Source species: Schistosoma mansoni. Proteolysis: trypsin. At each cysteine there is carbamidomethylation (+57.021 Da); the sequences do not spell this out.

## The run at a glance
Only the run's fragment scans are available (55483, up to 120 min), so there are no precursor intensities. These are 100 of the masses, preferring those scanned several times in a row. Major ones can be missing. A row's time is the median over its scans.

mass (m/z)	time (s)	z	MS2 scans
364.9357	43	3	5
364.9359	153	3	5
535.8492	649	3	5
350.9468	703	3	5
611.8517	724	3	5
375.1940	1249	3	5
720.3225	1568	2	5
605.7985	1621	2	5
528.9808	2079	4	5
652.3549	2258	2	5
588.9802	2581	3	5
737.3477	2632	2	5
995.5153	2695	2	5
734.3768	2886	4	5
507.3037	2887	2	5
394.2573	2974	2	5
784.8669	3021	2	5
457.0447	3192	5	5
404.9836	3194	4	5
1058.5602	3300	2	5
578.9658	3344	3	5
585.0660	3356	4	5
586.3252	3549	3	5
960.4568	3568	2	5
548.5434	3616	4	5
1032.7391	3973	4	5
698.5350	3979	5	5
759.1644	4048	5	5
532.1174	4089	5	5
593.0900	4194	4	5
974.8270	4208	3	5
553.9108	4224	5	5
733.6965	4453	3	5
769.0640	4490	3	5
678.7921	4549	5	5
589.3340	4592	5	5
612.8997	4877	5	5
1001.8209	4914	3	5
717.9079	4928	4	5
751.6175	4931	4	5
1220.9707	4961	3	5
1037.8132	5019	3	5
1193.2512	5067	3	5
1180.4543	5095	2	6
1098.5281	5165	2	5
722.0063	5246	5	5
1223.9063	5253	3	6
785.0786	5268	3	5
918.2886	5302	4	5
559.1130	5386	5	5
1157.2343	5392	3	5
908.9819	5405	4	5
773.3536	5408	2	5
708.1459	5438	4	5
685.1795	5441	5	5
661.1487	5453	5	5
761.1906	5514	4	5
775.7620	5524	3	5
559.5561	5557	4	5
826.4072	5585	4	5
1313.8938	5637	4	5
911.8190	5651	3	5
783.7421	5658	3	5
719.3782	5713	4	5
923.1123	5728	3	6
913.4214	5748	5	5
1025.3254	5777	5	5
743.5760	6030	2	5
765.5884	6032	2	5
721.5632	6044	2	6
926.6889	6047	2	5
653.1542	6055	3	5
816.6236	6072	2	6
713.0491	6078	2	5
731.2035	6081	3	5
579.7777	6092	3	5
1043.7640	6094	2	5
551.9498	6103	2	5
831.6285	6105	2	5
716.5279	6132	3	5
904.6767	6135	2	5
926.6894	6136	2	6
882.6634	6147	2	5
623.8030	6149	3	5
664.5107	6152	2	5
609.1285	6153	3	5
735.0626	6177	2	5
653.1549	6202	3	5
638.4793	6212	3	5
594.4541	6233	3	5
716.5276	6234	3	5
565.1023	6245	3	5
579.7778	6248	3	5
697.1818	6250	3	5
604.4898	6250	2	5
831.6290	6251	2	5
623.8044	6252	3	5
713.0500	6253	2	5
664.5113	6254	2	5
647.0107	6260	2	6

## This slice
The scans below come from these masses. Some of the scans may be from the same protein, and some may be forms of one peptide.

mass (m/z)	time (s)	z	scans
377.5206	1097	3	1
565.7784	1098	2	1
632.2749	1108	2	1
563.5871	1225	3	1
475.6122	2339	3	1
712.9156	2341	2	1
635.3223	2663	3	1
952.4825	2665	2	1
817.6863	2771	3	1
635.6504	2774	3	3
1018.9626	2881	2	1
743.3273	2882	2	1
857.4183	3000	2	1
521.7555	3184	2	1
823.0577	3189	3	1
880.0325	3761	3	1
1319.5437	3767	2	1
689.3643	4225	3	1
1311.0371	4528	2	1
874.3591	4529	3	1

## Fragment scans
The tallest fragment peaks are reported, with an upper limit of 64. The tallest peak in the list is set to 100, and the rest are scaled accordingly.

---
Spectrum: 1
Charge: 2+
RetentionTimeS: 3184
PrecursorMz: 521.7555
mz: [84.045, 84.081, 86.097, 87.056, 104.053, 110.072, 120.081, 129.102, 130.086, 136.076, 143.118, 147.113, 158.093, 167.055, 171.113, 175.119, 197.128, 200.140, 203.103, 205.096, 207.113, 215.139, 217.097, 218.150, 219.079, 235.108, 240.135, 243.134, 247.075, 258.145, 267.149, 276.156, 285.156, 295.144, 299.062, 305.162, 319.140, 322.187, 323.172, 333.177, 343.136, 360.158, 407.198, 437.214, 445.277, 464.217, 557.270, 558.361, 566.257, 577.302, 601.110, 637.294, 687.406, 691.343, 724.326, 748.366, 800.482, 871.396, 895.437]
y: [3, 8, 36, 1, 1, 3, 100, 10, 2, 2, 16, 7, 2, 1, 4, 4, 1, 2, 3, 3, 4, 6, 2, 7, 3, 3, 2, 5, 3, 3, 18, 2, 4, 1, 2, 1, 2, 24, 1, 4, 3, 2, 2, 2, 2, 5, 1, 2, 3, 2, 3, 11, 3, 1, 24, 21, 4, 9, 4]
Top candidate: FFGNLMDAK
Match probability: 0.99
Other contenders: none found
Assignments: 84.08 imm K-NH3, 86.10 imm L/I, 87.06 imm N, 104.05 imm M, 120.08 imm F, 129.10 y1-H2O, 130.09 y1-NH3, 147.11 y1, 200.14 y2-H2O, 205.10 internal-FG, 218.15 y2, 219.08 internal-MD-CO, 247.08 internal-MD, 267.15 a2, 285.16 internal-GNL, 295.14 b2, 319.14 internal-FGN, 333.18 y3, 360.16 internal-LMD, 464.22 y4, 577.30 y5, 691.34 y6, 748.37 y7, 895.44 y8

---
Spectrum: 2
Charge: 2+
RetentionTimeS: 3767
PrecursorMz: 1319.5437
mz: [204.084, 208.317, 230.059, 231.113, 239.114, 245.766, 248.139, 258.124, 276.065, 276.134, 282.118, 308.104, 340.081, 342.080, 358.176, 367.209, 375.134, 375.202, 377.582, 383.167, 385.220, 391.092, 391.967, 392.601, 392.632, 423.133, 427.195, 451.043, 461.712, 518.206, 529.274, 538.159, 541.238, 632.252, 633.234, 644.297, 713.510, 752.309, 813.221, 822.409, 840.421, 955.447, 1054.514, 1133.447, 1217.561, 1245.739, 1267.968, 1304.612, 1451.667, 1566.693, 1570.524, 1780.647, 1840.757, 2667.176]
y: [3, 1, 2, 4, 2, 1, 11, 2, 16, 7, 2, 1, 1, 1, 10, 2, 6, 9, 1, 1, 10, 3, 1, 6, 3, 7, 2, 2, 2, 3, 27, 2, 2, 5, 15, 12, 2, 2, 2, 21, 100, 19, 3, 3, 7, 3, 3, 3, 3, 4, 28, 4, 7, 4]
Top candidate: QFVCDFCDDFSYVDPVDGSHTK
Match probability: 0.99
Other contenders: none found
Assignments: 239.11 internal-HT, 248.14 a2, 258.12 b2-H2O, 276.07 internal-CD, 276.13 b2, 282.12 internal-GSH, 308.10 internal-FC, 358.18 b3-NH3, 367.21 y3-H2O, 375.13 internal-VCD, 375.20 b3, 383.17 internal-GSHT, 385.22 y3, 391.09 internal-CDD, 423.13 internal-CDF, 518.21 b4-NH3, 529.27 y5, 538.16 internal-DFCD, 632.25 b5-H2O, 633.23 b5-NH3, 644.30 y6, 822.41 y8-H2O, 840.42 y8, 955.45 y9, 1054.51 y10, 1304.61 y12, 1451.67 y13, 1566.69 y14, 1780.65 b14-H2O

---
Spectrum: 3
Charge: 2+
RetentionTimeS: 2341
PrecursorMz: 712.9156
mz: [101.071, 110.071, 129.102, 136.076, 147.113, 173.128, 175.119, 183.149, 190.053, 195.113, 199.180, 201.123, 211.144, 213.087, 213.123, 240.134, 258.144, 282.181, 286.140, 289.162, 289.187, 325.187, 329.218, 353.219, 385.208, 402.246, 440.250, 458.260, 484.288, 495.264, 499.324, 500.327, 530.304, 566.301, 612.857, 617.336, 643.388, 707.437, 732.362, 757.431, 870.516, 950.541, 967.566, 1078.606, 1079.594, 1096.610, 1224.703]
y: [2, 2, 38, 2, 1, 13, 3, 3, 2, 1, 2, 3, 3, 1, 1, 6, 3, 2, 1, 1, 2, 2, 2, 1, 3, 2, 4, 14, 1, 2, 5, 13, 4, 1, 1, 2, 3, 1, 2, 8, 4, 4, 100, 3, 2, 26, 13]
Top candidate: TVKEPLNIQLNR
Match probability: 0.99
Other contenders: none found
Assignments: 101.07 imm Q, 173.13 a2, 175.12 y1, 183.15 internal-PL-CO, 201.12 b2, 211.14 internal-PL, 240.13 internal-KE-H2O, 258.14 internal-KE, 289.16 y2, 325.19 internal-PLN, 329.22 b3, 402.25 y3, 440.25 b4-H2O, 458.26 b4, 484.29 y8^2+, 530.30 y4, 612.86 y10^2+, 643.39 y5, 757.43 y6, 870.52 y7, 950.54 y8-NH3, 967.57 y8, 1078.61 y9-H2O, 1079.59 y9-NH3, 1096.61 y9, 1224.70 y10

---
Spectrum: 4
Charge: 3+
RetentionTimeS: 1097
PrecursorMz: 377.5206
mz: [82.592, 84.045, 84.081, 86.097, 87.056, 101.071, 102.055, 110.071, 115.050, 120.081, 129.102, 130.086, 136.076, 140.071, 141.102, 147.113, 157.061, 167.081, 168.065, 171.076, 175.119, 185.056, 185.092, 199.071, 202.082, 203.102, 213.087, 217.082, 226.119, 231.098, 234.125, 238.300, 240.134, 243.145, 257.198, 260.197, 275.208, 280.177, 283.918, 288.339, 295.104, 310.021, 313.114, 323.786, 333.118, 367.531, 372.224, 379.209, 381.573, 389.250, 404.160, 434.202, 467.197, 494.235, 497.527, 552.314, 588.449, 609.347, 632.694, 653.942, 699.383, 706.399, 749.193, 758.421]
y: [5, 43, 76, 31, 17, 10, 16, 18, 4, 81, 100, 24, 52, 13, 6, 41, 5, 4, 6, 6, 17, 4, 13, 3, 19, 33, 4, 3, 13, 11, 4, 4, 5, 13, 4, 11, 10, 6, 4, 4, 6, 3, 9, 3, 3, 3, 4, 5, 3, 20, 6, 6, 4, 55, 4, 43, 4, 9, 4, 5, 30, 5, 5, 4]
Top candidate: TESNFYNKK
Match probability: 0.99
Other contenders: none found
Assignments: 84.05 imm E-H2O, 84.08 imm K-NH3, 87.06 imm N, 102.06 imm E, 120.08 imm F, 129.10 y1-H2O, 130.09 y1-NH3, 136.08 imm Y, 147.11 y1, 203.10 a2, 213.09 b2-H2O, 231.10 b2, 257.20 y2-H2O, 275.21 y2, 372.22 y3-NH3, 389.25 y3, 552.31 y4, 699.38 y5

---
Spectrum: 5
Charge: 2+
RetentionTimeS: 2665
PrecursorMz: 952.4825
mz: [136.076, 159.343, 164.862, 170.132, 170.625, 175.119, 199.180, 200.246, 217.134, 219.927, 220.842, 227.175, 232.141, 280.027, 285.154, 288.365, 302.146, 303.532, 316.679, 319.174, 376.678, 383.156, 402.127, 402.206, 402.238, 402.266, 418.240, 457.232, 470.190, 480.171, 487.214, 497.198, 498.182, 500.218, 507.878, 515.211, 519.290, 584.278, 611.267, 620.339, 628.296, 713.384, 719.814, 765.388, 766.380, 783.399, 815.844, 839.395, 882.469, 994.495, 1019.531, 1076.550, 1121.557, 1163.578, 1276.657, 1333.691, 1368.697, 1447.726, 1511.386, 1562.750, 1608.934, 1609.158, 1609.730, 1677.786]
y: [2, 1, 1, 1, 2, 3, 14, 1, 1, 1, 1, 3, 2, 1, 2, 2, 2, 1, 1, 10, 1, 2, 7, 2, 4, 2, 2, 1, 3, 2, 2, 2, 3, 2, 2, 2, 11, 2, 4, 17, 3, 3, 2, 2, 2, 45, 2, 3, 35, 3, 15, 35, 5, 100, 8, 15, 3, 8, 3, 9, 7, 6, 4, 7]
Top candidate: LIDDNGISGHVYTTVSGR
Match probability: 0.99
Other contenders: none found
Assignments: 136.08 imm Y, 175.12 y1, 199.18 a2, 227.18 b2, 232.14 y2, 285.15 internal-NGI, 302.15 y3-NH3, 319.17 y3, 402.13 internal-DDNG, 418.24 y4, 457.23 b4, 519.29 y5, 611.27 b6-NH3, 620.34 y6, 628.30 b6, 765.39 y7-H2O, 766.38 y7-NH3, 783.40 y7, 839.40 y16^2+, 882.47 y8, 1019.53 y9, 1076.55 y10, 1121.56 b11, 1163.58 y11, 1276.66 y12, 1333.69 y13, 1447.73 y14, 1562.75 y15, 1677.79 y16

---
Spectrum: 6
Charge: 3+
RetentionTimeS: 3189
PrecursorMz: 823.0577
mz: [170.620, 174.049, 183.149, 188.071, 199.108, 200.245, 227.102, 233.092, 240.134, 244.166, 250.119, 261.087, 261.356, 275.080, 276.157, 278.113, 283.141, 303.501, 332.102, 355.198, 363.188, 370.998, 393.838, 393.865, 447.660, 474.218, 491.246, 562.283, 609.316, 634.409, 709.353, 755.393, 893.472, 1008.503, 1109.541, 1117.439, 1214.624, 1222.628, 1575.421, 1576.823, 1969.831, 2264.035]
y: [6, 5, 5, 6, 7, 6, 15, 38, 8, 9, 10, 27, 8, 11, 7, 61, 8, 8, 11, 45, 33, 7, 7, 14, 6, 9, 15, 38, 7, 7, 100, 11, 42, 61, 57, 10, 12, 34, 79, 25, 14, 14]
Top candidate: YNCGNGGPAPEKLTDAIFAQSEK
Match probability: 0.99
Other contenders: none found
Assignments: 199.11 internal-PE-CO, 227.10 internal-PE, 250.12 a2, 261.09 b2-NH3, 275.08 internal-NC, 276.16 y2, 278.11 b2, 283.14 internal-GGPA, 332.10 internal-NCG, 355.20 internal-PEK, 363.19 y3, 474.22 y4-NH3, 491.25 y4, 562.28 y5, 709.35 y6, 893.47 y8, 1008.50 y9, 1109.54 y10, 1117.44 b11, 1222.63 y11, 1576.82 y14

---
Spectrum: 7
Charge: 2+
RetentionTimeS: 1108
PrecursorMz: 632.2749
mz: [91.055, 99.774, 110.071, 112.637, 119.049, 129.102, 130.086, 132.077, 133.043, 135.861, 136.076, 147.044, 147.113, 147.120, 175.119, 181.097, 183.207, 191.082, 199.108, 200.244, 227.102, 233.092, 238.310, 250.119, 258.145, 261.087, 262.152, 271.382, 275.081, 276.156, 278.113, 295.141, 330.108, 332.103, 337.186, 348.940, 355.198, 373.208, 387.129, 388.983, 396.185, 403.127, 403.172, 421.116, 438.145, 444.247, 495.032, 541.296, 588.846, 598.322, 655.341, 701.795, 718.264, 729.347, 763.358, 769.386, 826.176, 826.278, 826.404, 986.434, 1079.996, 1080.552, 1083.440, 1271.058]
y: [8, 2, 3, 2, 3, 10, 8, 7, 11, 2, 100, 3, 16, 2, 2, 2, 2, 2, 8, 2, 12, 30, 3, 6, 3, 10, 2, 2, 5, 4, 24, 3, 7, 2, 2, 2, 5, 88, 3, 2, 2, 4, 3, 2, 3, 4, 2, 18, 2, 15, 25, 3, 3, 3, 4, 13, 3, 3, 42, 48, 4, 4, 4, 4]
Compared with scan 6, this peptide measures about 1203.62 Da lighter. The peaks in common include scan 6's b2 and y2. Moved by the same mass: scan 6's y14 to 373.21 (y3 here).
Top candidate: YNCGNGGPAPEK
Match probability: 0.99
Other contenders: none found
Assignments: 129.10 y1-H2O, 130.09 y1-NH3, 133.04 imm C(cam), 136.08 imm Y, 147.11 y1, 199.11 internal-PE-CO, 227.10 internal-PE, 250.12 a2, 258.15 y2-H2O, 261.09 b2-NH3, 275.08 internal-NC, 276.16 y2, 278.11 b2, 332.10 internal-NCG, 355.20 y3-H2O, 373.21 y3, 421.12 b3-NH3, 438.15 b3, 444.25 y4, 541.30 y5, 598.32 y6, 655.34 y7, 769.39 y8, 826.40 y9, 986.43 y10

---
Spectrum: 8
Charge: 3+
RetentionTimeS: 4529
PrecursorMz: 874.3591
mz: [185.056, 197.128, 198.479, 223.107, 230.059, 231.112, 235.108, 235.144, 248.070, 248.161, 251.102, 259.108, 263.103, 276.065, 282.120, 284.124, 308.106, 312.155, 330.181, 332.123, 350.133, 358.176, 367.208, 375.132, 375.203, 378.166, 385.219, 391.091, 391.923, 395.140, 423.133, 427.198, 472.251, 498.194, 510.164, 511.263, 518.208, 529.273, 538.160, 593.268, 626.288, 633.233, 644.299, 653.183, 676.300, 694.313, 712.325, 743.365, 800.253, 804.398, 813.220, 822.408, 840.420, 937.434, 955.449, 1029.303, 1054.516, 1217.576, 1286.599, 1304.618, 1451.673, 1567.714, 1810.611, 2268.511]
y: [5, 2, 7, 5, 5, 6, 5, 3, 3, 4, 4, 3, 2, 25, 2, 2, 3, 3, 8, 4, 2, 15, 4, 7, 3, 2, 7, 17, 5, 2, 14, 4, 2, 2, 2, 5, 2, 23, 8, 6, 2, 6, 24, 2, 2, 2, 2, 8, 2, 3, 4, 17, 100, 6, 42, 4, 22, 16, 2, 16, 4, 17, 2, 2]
Relative to scan 2, this peptide measures about 17.02 Da lighter. Recurring here: that scan's y3, y5, y6, y8, y9, y10, y12 and y13. Moved by the same mass: scan 2's b3 to 358.18.
Top candidate: (pyro)-QFVCDFCDDFSYVDPVDGSHTK
Match probability: 0.99
Other contenders: none found
Assignments: 197.13 internal-PV, 223.11 internal-SY-CO, 231.11 a2, 235.11 internal-FS, 248.07 internal-CD-CO, 248.16 y2, 251.10 internal-SY, 259.11 b2, 263.10 internal-DF, 276.07 internal-CD, 282.12 internal-GSH, 308.11 internal-FC, 312.16 internal-VDP, 330.18 a3, 332.12 internal-DFS-H2O, 350.13 internal-DFS, 358.18 b3, 367.21 y3-H2O, 375.13 internal-VCD, 378.17 internal-YVD, 385.22 y3, 391.09 internal-CDD, 423.13 internal-CDF, 472.25 y4, 511.26 y5-H2O, 518.21 b4, 529.27 y5, 538.16 internal-DFCD, 593.27 internal-PVDGSH, 626.29 y6-H2O, 633.23 b5, 644.30 y6, 743.37 y7, 822.41 y8-H2O, 840.42 y8, 937.43 y9-H2O, 955.45 y9, 1054.52 y10, 1217.58 y11, 1286.60 y12-H2O, 1304.62 y12, 1451.67 y13

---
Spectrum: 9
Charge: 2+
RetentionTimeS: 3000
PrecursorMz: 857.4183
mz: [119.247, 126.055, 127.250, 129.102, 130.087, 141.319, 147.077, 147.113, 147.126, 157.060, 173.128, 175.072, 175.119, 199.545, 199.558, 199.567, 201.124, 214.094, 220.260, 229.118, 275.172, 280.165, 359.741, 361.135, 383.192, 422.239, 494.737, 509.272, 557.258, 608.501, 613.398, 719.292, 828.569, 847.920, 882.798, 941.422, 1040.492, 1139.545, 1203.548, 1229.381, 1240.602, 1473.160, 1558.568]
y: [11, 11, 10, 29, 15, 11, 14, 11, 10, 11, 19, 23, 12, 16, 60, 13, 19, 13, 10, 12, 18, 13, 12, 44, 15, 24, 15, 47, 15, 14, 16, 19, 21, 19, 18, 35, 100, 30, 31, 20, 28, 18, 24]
Top candidate: SSADLTVVDTTDSFGAK
Match probability: 0.90
Other contenders: none found
Assignments: 129.10 y1-H2O, 130.09 y1-NH3, 147.08 a2, 147.11 y1, 157.06 b2-H2O, 175.07 b2, 201.12 y2-NH3, 229.12 internal-DL, 275.17 y3, 361.14 b4, 422.24 y4, 509.27 y5, 557.26 b6-H2O, 941.42 y9, 1040.49 y10, 1139.55 y11, 1240.60 y12

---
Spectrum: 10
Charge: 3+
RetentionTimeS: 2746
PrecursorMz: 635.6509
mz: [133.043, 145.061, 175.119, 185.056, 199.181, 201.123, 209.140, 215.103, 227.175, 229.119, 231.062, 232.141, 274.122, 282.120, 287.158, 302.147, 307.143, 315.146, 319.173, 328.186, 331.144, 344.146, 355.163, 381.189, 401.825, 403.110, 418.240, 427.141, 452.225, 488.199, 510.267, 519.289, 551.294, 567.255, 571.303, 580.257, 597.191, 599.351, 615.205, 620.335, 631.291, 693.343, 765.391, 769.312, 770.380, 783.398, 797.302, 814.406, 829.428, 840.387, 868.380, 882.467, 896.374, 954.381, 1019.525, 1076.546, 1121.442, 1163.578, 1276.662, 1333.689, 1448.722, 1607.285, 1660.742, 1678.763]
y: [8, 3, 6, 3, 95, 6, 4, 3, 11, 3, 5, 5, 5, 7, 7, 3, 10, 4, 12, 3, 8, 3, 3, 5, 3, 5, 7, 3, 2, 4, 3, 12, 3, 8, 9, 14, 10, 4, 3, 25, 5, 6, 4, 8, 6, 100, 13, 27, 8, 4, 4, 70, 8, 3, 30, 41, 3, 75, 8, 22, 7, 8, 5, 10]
Relative to scan 5, the neutral mass is about 0.98 Da heavier. The peaks in common include scan 5's y6, y7, y8, y9, y10, y11, y12 and y13. Moved by the same mass: scan 5's y14 to 1448.72, y16 to 1678.76.
Top candidate: LIDDN(deam)GISGHVYTTVSGR
Match probability: 0.95
Other contenders: none found
Assignments: 145.06 internal-SG, 175.12 y1, 199.18 a2, 201.12 internal-IS, 227.18 b2, 229.12 internal-ID, 231.06 internal-DD, 232.14 y2, 282.12 internal-SGH, 302.15 y3-NH3, 319.17 y3, 344.15 internal-IDD, 381.19 internal-SGHV, 403.11 internal-DDN(deam)G, 418.24 y4, 510.27 y9^2+, 519.29 y5, 620.34 y6, 765.39 y7-H2O, 783.40 y7, 882.47 y8, 1019.53 y9, 1076.55 y10, 1163.58 y11, 1276.66 y12, 1333.69 y13, 1448.72 y14, 1660.74 y16-H2O, 1678.76 y16

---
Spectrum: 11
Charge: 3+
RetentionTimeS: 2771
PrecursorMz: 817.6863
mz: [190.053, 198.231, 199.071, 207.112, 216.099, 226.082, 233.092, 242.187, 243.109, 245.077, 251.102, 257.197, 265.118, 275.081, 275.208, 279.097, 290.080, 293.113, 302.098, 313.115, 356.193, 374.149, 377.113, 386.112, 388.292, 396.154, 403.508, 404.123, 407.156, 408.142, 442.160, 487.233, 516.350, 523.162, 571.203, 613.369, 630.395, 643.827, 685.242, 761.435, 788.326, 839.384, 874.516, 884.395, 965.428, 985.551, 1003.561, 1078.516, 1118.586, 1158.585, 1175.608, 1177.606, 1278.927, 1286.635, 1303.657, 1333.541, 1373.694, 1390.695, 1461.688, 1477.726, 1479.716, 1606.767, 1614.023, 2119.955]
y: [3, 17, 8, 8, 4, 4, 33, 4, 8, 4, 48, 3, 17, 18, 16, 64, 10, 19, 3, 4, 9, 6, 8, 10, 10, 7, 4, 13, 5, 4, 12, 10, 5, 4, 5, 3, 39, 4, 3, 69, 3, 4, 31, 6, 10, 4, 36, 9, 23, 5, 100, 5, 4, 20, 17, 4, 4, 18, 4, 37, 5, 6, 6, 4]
Top candidate: YDYENCESSQGDEIMNQLKK
Match probability: 0.99
Other contenders: none found
Assignments: 216.10 internal-SQ, 242.19 internal-LK, 243.11 internal-NQ, 245.08 internal-DE, 251.10 a2, 257.20 y2-H2O, 265.12 internal-YE-CO, 275.08 internal-NC, 275.21 y2, 279.10 b2, 290.08 internal-CE, 293.11 internal-YE, 302.10 internal-GDE, 356.19 internal-NQL, 374.15 internal-MNQ, 377.11 internal-CES, 386.11 internal-ENC-H2O, 388.29 y3, 404.12 internal-ENC, 407.16 internal-YEN, 408.14 internal-DYE, 442.16 b3, 487.23 internal-IMNQ, 516.35 y4, 571.20 b4, 613.37 y5-NH3, 630.40 y5, 643.83 y11-NH3^2+, 685.24 b5, 761.44 y6, 874.52 y7, 985.55 y8-H2O, 1003.56 y8, 1118.59 y9, 1158.59 y10-NH3, 1175.61 y10, 1286.64 y11-NH3, 1303.66 y11, 1390.70 y12, 1477.73 y13, 1606.77 y14

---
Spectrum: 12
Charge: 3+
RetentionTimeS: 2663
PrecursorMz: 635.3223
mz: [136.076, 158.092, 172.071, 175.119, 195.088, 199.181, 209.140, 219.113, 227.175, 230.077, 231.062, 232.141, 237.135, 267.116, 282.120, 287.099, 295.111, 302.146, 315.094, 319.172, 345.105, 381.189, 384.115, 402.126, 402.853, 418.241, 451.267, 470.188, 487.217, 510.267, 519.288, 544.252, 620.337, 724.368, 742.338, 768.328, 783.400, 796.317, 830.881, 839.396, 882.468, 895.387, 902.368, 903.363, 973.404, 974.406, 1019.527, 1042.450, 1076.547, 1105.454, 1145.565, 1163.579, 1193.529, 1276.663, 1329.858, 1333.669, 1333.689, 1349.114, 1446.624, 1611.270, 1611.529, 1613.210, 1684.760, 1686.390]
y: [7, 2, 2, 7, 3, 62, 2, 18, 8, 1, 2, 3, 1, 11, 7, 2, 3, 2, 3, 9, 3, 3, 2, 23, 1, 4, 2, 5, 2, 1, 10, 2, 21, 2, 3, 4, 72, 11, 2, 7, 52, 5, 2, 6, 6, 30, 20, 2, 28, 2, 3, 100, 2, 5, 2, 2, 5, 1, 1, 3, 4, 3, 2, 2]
The same neutral mass as scan 5, at another charge and at about the same time. Recurring here: scan 5's y7, y8, y9, y10, y11, y12, y13 and y16^2+.
Top candidate: LIDDNGISGHVYTTVSGR
Match probability: 0.99
Other contenders: none found
Assignments: 136.08 imm Y, 158.09 y1-NH3, 172.07 internal-NG, 175.12 y1, 195.09 internal-GH, 199.18 a2, 209.14 internal-HV-CO, 227.18 b2, 230.08 internal-DN, 231.06 internal-DD, 232.14 y2, 237.14 internal-HV, 282.12 internal-SGH, 287.10 internal-DNG, 302.15 y3-NH3, 319.17 y3, 345.11 internal-DDN, 381.19 internal-SGHV, 402.13 internal-DDNG, 418.24 y4, 510.27 y9^2+, 519.29 y5, 620.34 y6, 724.37 y14^2+, 783.40 y7, 830.88 y16-NH3^2+, 839.40 y16^2+, 882.47 y8, 1019.53 y9, 1076.55 y10, 1145.57 y11-H2O, 1163.58 y11, 1276.66 y12, 1333.69 y13

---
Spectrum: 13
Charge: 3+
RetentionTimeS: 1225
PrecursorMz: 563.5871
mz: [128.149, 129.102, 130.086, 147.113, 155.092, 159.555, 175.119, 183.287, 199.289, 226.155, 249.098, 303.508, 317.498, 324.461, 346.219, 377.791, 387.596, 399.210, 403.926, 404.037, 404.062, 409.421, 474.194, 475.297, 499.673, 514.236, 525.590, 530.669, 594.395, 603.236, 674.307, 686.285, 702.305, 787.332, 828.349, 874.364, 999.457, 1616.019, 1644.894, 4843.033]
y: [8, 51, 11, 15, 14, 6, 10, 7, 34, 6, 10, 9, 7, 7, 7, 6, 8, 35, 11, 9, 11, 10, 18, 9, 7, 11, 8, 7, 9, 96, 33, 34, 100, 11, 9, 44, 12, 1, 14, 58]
Top candidate: RSDDEVISTGDDHSR
Match probability: 0.99
Other contenders: none found
Assignments: 175.12 y1, 399.21 y3, 474.19 b4, 514.24 y4, 603.24 b5, 674.31 a6, 686.29 y6, 702.31 b6, 787.33 y7, 874.36 y8

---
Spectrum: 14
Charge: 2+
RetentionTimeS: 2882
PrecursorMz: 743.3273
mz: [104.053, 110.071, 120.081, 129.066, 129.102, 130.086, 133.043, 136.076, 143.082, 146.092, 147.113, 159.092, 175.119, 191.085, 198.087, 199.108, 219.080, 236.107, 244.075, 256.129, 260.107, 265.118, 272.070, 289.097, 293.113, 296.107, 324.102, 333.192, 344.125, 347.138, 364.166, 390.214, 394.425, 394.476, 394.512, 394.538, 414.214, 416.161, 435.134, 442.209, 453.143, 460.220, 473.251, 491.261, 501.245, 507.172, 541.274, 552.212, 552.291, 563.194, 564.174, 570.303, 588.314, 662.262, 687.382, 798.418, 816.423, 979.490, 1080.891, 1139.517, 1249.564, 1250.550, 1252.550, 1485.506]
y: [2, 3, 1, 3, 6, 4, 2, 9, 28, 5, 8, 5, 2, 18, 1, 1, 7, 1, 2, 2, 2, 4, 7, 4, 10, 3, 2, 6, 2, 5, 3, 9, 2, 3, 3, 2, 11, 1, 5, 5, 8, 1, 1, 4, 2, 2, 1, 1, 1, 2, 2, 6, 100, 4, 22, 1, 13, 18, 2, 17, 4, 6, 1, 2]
Top candidate: SMQCYEVPTGWK
Match probability: 0.99
Other contenders: none found
Assignments: 104.05 imm M, 129.10 y1-H2O, 130.09 y1-NH3, 133.04 imm C(cam), 136.08 imm Y, 147.11 y1, 159.09 imm W, 191.09 a2, 199.11 internal-PT, 219.08 b2, 256.13 internal-PTG, 260.11 internal-MQ, 265.12 internal-YE-CO, 289.10 internal-QC, 293.11 internal-YE, 296.11 internal-CY-CO, 324.10 internal-CY, 333.19 y2, 347.14 b3, 390.21 y3, 435.13 internal-CYE-H2O, 442.21 internal-PTGW, 453.14 internal-CYE, 473.25 y4-H2O, 491.26 y4, 507.17 b4, 552.21 internal-CYEV, 570.30 y5-H2O, 588.31 y5, 687.38 y6, 798.42 y7-H2O, 816.42 y7, 979.49 y8, 1139.52 y9, 1249.56 y10-H2O, 1250.55 y10-NH3

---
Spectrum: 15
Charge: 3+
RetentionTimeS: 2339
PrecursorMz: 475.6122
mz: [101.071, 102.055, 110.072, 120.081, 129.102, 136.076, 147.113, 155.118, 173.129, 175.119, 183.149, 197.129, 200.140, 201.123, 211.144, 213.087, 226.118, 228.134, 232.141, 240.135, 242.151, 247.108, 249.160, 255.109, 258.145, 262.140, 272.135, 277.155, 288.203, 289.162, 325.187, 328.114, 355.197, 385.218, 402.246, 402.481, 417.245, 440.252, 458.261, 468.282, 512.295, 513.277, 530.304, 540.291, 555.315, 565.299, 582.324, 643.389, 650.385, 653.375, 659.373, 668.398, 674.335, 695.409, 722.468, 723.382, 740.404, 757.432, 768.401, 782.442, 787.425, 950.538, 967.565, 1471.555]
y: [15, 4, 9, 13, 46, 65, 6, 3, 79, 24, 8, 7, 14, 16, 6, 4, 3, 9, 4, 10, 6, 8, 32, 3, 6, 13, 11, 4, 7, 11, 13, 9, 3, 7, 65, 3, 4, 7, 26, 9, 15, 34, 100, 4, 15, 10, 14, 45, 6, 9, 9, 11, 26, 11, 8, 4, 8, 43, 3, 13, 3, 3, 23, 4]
Same neutral mass as scan 3, at another charge and at about the same time. Recurring here: scan 3's b4, y1, y2, y3, y4, y5, y6 and y8.
Top candidate: TVKEPLNIQLNR
Match probability: 0.99
Other contenders: none found
Assignments: 101.07 imm Q, 102.06 imm E, 173.13 a2, 175.12 y1, 183.15 internal-PL-CO, 200.14 internal-LN-CO, 201.12 b2, 211.14 internal-PL, 228.13 internal-LN, 240.14 internal-KE-H2O, 242.15 internal-IQ, 258.15 internal-KE, 272.14 y2-NH3, 289.16 y2, 325.19 internal-PLN, 355.20 internal-KEP, 385.22 y3-NH3, 402.25 y3, 440.25 b4-H2O, 458.26 b4, 468.28 internal-KEPL, 512.30 b9^2+, 513.28 y4-NH3, 530.30 y4, 540.29 y9-NH3^2+, 555.32 b5, 643.39 y5, 650.39 b6-H2O, 668.40 b6, 740.40 y6-NH3, 757.43 y6, 782.44 b7, 950.54 y8-NH3, 967.57 y8

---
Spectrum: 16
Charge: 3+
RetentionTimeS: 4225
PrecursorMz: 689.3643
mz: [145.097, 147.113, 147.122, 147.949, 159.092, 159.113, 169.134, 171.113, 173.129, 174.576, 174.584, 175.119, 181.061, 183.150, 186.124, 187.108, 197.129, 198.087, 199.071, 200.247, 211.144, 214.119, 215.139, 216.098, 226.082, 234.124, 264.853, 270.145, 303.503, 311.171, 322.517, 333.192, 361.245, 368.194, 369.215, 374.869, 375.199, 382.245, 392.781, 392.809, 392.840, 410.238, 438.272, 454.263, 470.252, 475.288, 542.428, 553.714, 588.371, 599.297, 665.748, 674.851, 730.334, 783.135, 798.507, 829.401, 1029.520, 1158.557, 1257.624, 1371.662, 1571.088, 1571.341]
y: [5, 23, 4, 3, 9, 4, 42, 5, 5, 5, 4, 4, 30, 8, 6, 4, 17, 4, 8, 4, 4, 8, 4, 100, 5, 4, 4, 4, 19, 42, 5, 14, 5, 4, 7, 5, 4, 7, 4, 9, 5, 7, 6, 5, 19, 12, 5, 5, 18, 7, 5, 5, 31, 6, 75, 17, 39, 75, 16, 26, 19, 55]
Top candidate: SQIGLPVNVESIVMEHWK
Match probability: 0.99
Other contenders: none found
Assignments: 147.11 y1, 159.09 imm W, 169.13 internal-PV-CO, 171.11 internal-IG, 183.15 internal-LP-CO, 186.12 internal-VN-CO, 197.13 internal-PV, 198.09 b2-H2O, 199.07 b2-NH3, 211.14 internal-LP, 214.12 internal-VN, 216.10 b2, 311.17 b3-H2O, 333.19 y2, 368.19 b4-H2O, 410.24 internal-PVNV, 470.25 y3, 599.30 y4, 730.33 y5, 829.40 y6, 1029.52 y8, 1158.56 y9, 1257.62 y10, 1371.66 y11

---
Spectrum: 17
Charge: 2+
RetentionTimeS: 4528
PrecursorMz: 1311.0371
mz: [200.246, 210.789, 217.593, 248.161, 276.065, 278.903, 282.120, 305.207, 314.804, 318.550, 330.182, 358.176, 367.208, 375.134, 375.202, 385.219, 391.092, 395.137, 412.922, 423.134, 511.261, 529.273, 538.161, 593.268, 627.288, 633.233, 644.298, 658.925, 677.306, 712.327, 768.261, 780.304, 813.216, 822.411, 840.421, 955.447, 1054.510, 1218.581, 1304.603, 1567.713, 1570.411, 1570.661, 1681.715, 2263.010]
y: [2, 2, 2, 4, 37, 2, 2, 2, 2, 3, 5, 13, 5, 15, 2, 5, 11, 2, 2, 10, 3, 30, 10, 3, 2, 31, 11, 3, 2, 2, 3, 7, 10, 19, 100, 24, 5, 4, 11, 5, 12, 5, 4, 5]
The same neutral mass as scan 8, in a different charge state and at about the same time. Shared peaks include that scan's y2, y3, y5, y6, y8, y9, y10 and y12.
Top candidate: (pyro)-QFVCDFCDDFSYVDPVDGSHTK
Match probability: 0.99
Other contenders: none found
Assignments: 248.16 y2, 276.07 internal-CD, 282.12 internal-GSH, 330.18 a3, 358.18 b3, 367.21 y3-H2O, 375.13 internal-VCD, 385.22 y3, 391.09 internal-CDD, 423.13 internal-CDF, 511.26 y5-H2O, 529.27 y5, 538.16 internal-DFCD, 593.27 internal-PVDGSH, 633.23 b5, 644.30 y6, 780.30 b6, 822.41 y8-H2O, 840.42 y8, 955.45 y9, 1054.51 y10, 1304.60 y12

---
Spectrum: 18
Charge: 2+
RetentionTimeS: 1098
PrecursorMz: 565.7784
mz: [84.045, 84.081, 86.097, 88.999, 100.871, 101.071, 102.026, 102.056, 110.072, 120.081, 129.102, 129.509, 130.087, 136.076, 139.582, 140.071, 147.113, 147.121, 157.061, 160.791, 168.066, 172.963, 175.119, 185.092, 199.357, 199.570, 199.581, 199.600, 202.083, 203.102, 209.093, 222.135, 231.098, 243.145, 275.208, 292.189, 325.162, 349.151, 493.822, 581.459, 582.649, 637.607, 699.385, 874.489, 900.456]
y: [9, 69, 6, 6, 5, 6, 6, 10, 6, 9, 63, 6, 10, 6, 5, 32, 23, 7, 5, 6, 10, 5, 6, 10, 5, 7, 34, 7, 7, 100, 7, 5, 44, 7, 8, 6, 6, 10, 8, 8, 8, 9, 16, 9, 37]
Same neutral mass as scan 4, in a different charge state and at about the same time. Recurring here: scan 4's b2, y1, y2 and y5.
Top candidate: TESNFYNKK
Match probability: 0.99
Other contenders: none found
Assignments: 84.05 imm E-H2O, 84.08 imm K-NH3, 102.06 imm E, 120.08 imm F, 129.10 y1-H2O, 130.09 y1-NH3, 136.08 imm Y, 147.11 y1, 203.10 a2, 231.10 b2, 275.21 y2, 349.15 internal-SNF, 699.39 y5, 900.46 y7

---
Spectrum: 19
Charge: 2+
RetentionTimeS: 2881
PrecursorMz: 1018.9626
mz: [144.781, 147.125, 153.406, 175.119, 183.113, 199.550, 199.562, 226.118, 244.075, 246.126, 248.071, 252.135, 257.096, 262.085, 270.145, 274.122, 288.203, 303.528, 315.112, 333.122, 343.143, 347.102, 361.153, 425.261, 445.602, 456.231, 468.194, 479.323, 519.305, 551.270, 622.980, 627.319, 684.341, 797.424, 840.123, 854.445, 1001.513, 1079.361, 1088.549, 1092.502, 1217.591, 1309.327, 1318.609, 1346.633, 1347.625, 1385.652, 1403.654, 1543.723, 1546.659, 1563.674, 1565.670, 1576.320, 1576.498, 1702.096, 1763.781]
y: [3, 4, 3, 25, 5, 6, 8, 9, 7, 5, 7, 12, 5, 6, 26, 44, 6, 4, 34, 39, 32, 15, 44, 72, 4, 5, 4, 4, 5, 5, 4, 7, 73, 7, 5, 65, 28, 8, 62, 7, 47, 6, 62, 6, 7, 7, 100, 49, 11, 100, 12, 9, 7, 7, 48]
Top candidate: LCSLCGEESFGIGSDHIR
Match probability: 0.99
Other contenders: none found
Assignments: 175.12 y1, 246.13 a2, 248.07 internal-CS, 274.12 b2, 288.20 y2, 343.14 b3-H2O, 347.10 internal-CGE, 361.15 b3, 425.26 y3, 456.23 b4-H2O, 627.32 y5, 684.34 y6, 797.42 y7, 854.45 y8, 1001.51 y9, 1088.55 y10, 1217.59 y11, 1346.63 y12, 1347.63 y12 iso1, 1385.65 y13-H2O, 1403.65 y13, 1546.66 y14-NH3, 1563.67 y14

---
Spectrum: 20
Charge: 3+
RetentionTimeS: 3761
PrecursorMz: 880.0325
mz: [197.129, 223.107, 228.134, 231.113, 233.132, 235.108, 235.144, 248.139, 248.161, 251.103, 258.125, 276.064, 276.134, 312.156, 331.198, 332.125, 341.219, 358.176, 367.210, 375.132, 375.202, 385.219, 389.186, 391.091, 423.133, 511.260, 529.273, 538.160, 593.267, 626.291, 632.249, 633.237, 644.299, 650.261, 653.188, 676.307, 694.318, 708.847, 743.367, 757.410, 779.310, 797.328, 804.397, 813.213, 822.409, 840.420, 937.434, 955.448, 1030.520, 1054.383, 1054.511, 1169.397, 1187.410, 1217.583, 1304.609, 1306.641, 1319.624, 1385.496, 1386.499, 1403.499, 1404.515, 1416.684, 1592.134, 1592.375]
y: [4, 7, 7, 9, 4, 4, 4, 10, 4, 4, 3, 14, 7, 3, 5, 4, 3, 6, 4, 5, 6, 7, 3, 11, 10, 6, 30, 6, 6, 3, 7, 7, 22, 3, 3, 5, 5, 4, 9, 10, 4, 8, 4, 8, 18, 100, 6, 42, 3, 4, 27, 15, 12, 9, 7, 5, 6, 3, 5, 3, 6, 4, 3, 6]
Same neutral mass as scan 2, at another charge and at about the same time. Shared peaks include scan 2's b3, y3, y5, y6, y8, y9, y10 and y12.
Top candidate: QFVCDFCDDFSYVDPVDGSHTK
Match probability: 0.99
Other contenders: none found
Assignments: 197.13 internal-PV, 223.11 internal-SY-CO, 235.11 internal-FS, 248.14 a2, 248.16 y2, 251.10 internal-SY, 258.13 b2-H2O, 276.06 internal-CD, 276.13 b2, 312.16 internal-VDP, 358.18 b3-NH3, 367.21 y3-H2O, 375.13 internal-VCD, 375.20 b3, 385.22 y3, 391.09 internal-CDD, 423.13 internal-CDF, 511.26 y5-H2O, 529.27 y5, 538.16 internal-DFCD, 593.27 internal-PVDGSH, 626.29 y6-H2O, 632.25 b5-H2O, 633.24 b5-NH3, 644.30 y6, 650.26 b5, 743.37 y7, 779.31 b6-H2O, 797.33 b6, 822.41 y8-H2O, 840.42 y8, 937.43 y9-H2O, 955.45 y9, 1054.38 b8-H2O, 1054.51 y10, 1169.40 b9-H2O, 1187.41 b9, 1217.58 y11, 1304.61 y12, 1403.50 b11-H2O

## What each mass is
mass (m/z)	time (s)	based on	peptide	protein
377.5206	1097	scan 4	TESNFYNKK	Putative mitochondrial carrier (G4VHS7)
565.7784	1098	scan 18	TESNFYNKK	Putative mitochondrial carrier (G4VHS7)
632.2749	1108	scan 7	YNCGNGGPAPEK	phosphoglucomutase (alpha-D-glucose-1,6-bisphosphate-dependent) (A0A5K4FE41)
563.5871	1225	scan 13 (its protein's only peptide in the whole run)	RSDDEVISTGDDHSR	AB hydrolase-1 domain-containing protein (A0A5K4F2F0) (rests on one peptide)
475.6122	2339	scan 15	TVKEPLNIQLNR	phosphoglucomutase (alpha-D-glucose-1,6-bisphosphate-dependent) (A0A5K4FE41)
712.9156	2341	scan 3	TVKEPLNIQLNR	phosphoglucomutase (alpha-D-glucose-1,6-bisphosphate-dependent) (A0A5K4FE41)
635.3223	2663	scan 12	LIDDNGISGHVYTTVSGR	phosphoglucomutase (alpha-D-glucose-1,6-bisphosphate-dependent) (A0A5K4FE41)
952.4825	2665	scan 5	LIDDNGISGHVYTTVSGR	phosphoglucomutase (alpha-D-glucose-1,6-bisphosphate-dependent) (A0A5K4FE41)
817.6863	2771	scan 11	YDYENCESSQGDEIMNQLKK	phosphoglucomutase (alpha-D-glucose-1,6-bisphosphate-dependent) (A0A5K4FE41)
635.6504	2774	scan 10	LIDDN(deam)GISGHVYTTVSGR	phosphoglucomutase (alpha-D-glucose-1,6-bisphosphate-dependent) (A0A5K4FE41)
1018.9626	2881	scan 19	LCSLCGEESFGIGSDHIR	phosphoglucomutase (alpha-D-glucose-1,6-bisphosphate-dependent) (A0A5K4FE41)
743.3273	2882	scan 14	SMQCYEVPTGWK	phosphoglucomutase (alpha-D-glucose-1,6-bisphosphate-dependent) (A0A5K4FE41)
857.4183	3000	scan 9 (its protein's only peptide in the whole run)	SSADLTVVDTTDSFGAK	Serine/arginine repetitive matrix protein 2 (G4VL13) (rests on one peptide)
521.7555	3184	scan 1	FFGNLMDAK	phosphoglucomutase (alpha-D-glucose-1,6-bisphosphate-dependent) (A0A5K4FE41)
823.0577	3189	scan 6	YNCGNGGPAPEKLTDAIFAQSEK	phosphoglucomutase (alpha-D-glucose-1,6-bisphosphate-dependent) (A0A5K4FE41)
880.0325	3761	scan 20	QFVCDFCDDFSYVDPVDGSHTK	phosphoglucomutase (alpha-D-glucose-1,6-bisphosphate-dependent) (A0A5K4FE41)
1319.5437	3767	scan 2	QFVCDFCDDFSYVDPVDGSHTK	phosphoglucomutase (alpha-D-glucose-1,6-bisphosphate-dependent) (A0A5K4FE41)
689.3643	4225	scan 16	SQIGLPVNVESIVMEHWK	phosphoglucomutase (alpha-D-glucose-1,6-bisphosphate-dependent) (A0A5K4FE41)
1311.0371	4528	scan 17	(pyro)-QFVCDFCDDFSYVDPVDGSHTK	phosphoglucomutase (alpha-D-glucose-1,6-bisphosphate-dependent) (A0A5K4FE41)
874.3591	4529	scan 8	(pyro)-QFVCDFCDDFSYVDPVDGSHTK	phosphoglucomutase (alpha-D-glucose-1,6-bisphosphate-dependent) (A0A5K4FE41)

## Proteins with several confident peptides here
- Scans 1, 2, 3, 5, 6, 7, 8, 10, 11, 12, 14, 15, 16, 17, 19 and 20: 10 peptides of phosphoglucomutase (alpha-D-glucose-1,6-bisphosphate-dependent) (A0A5K4FE41). These scans cover residues 331-353, 359-370, 553-591, 610-627 and 637-696 of its 772 residues.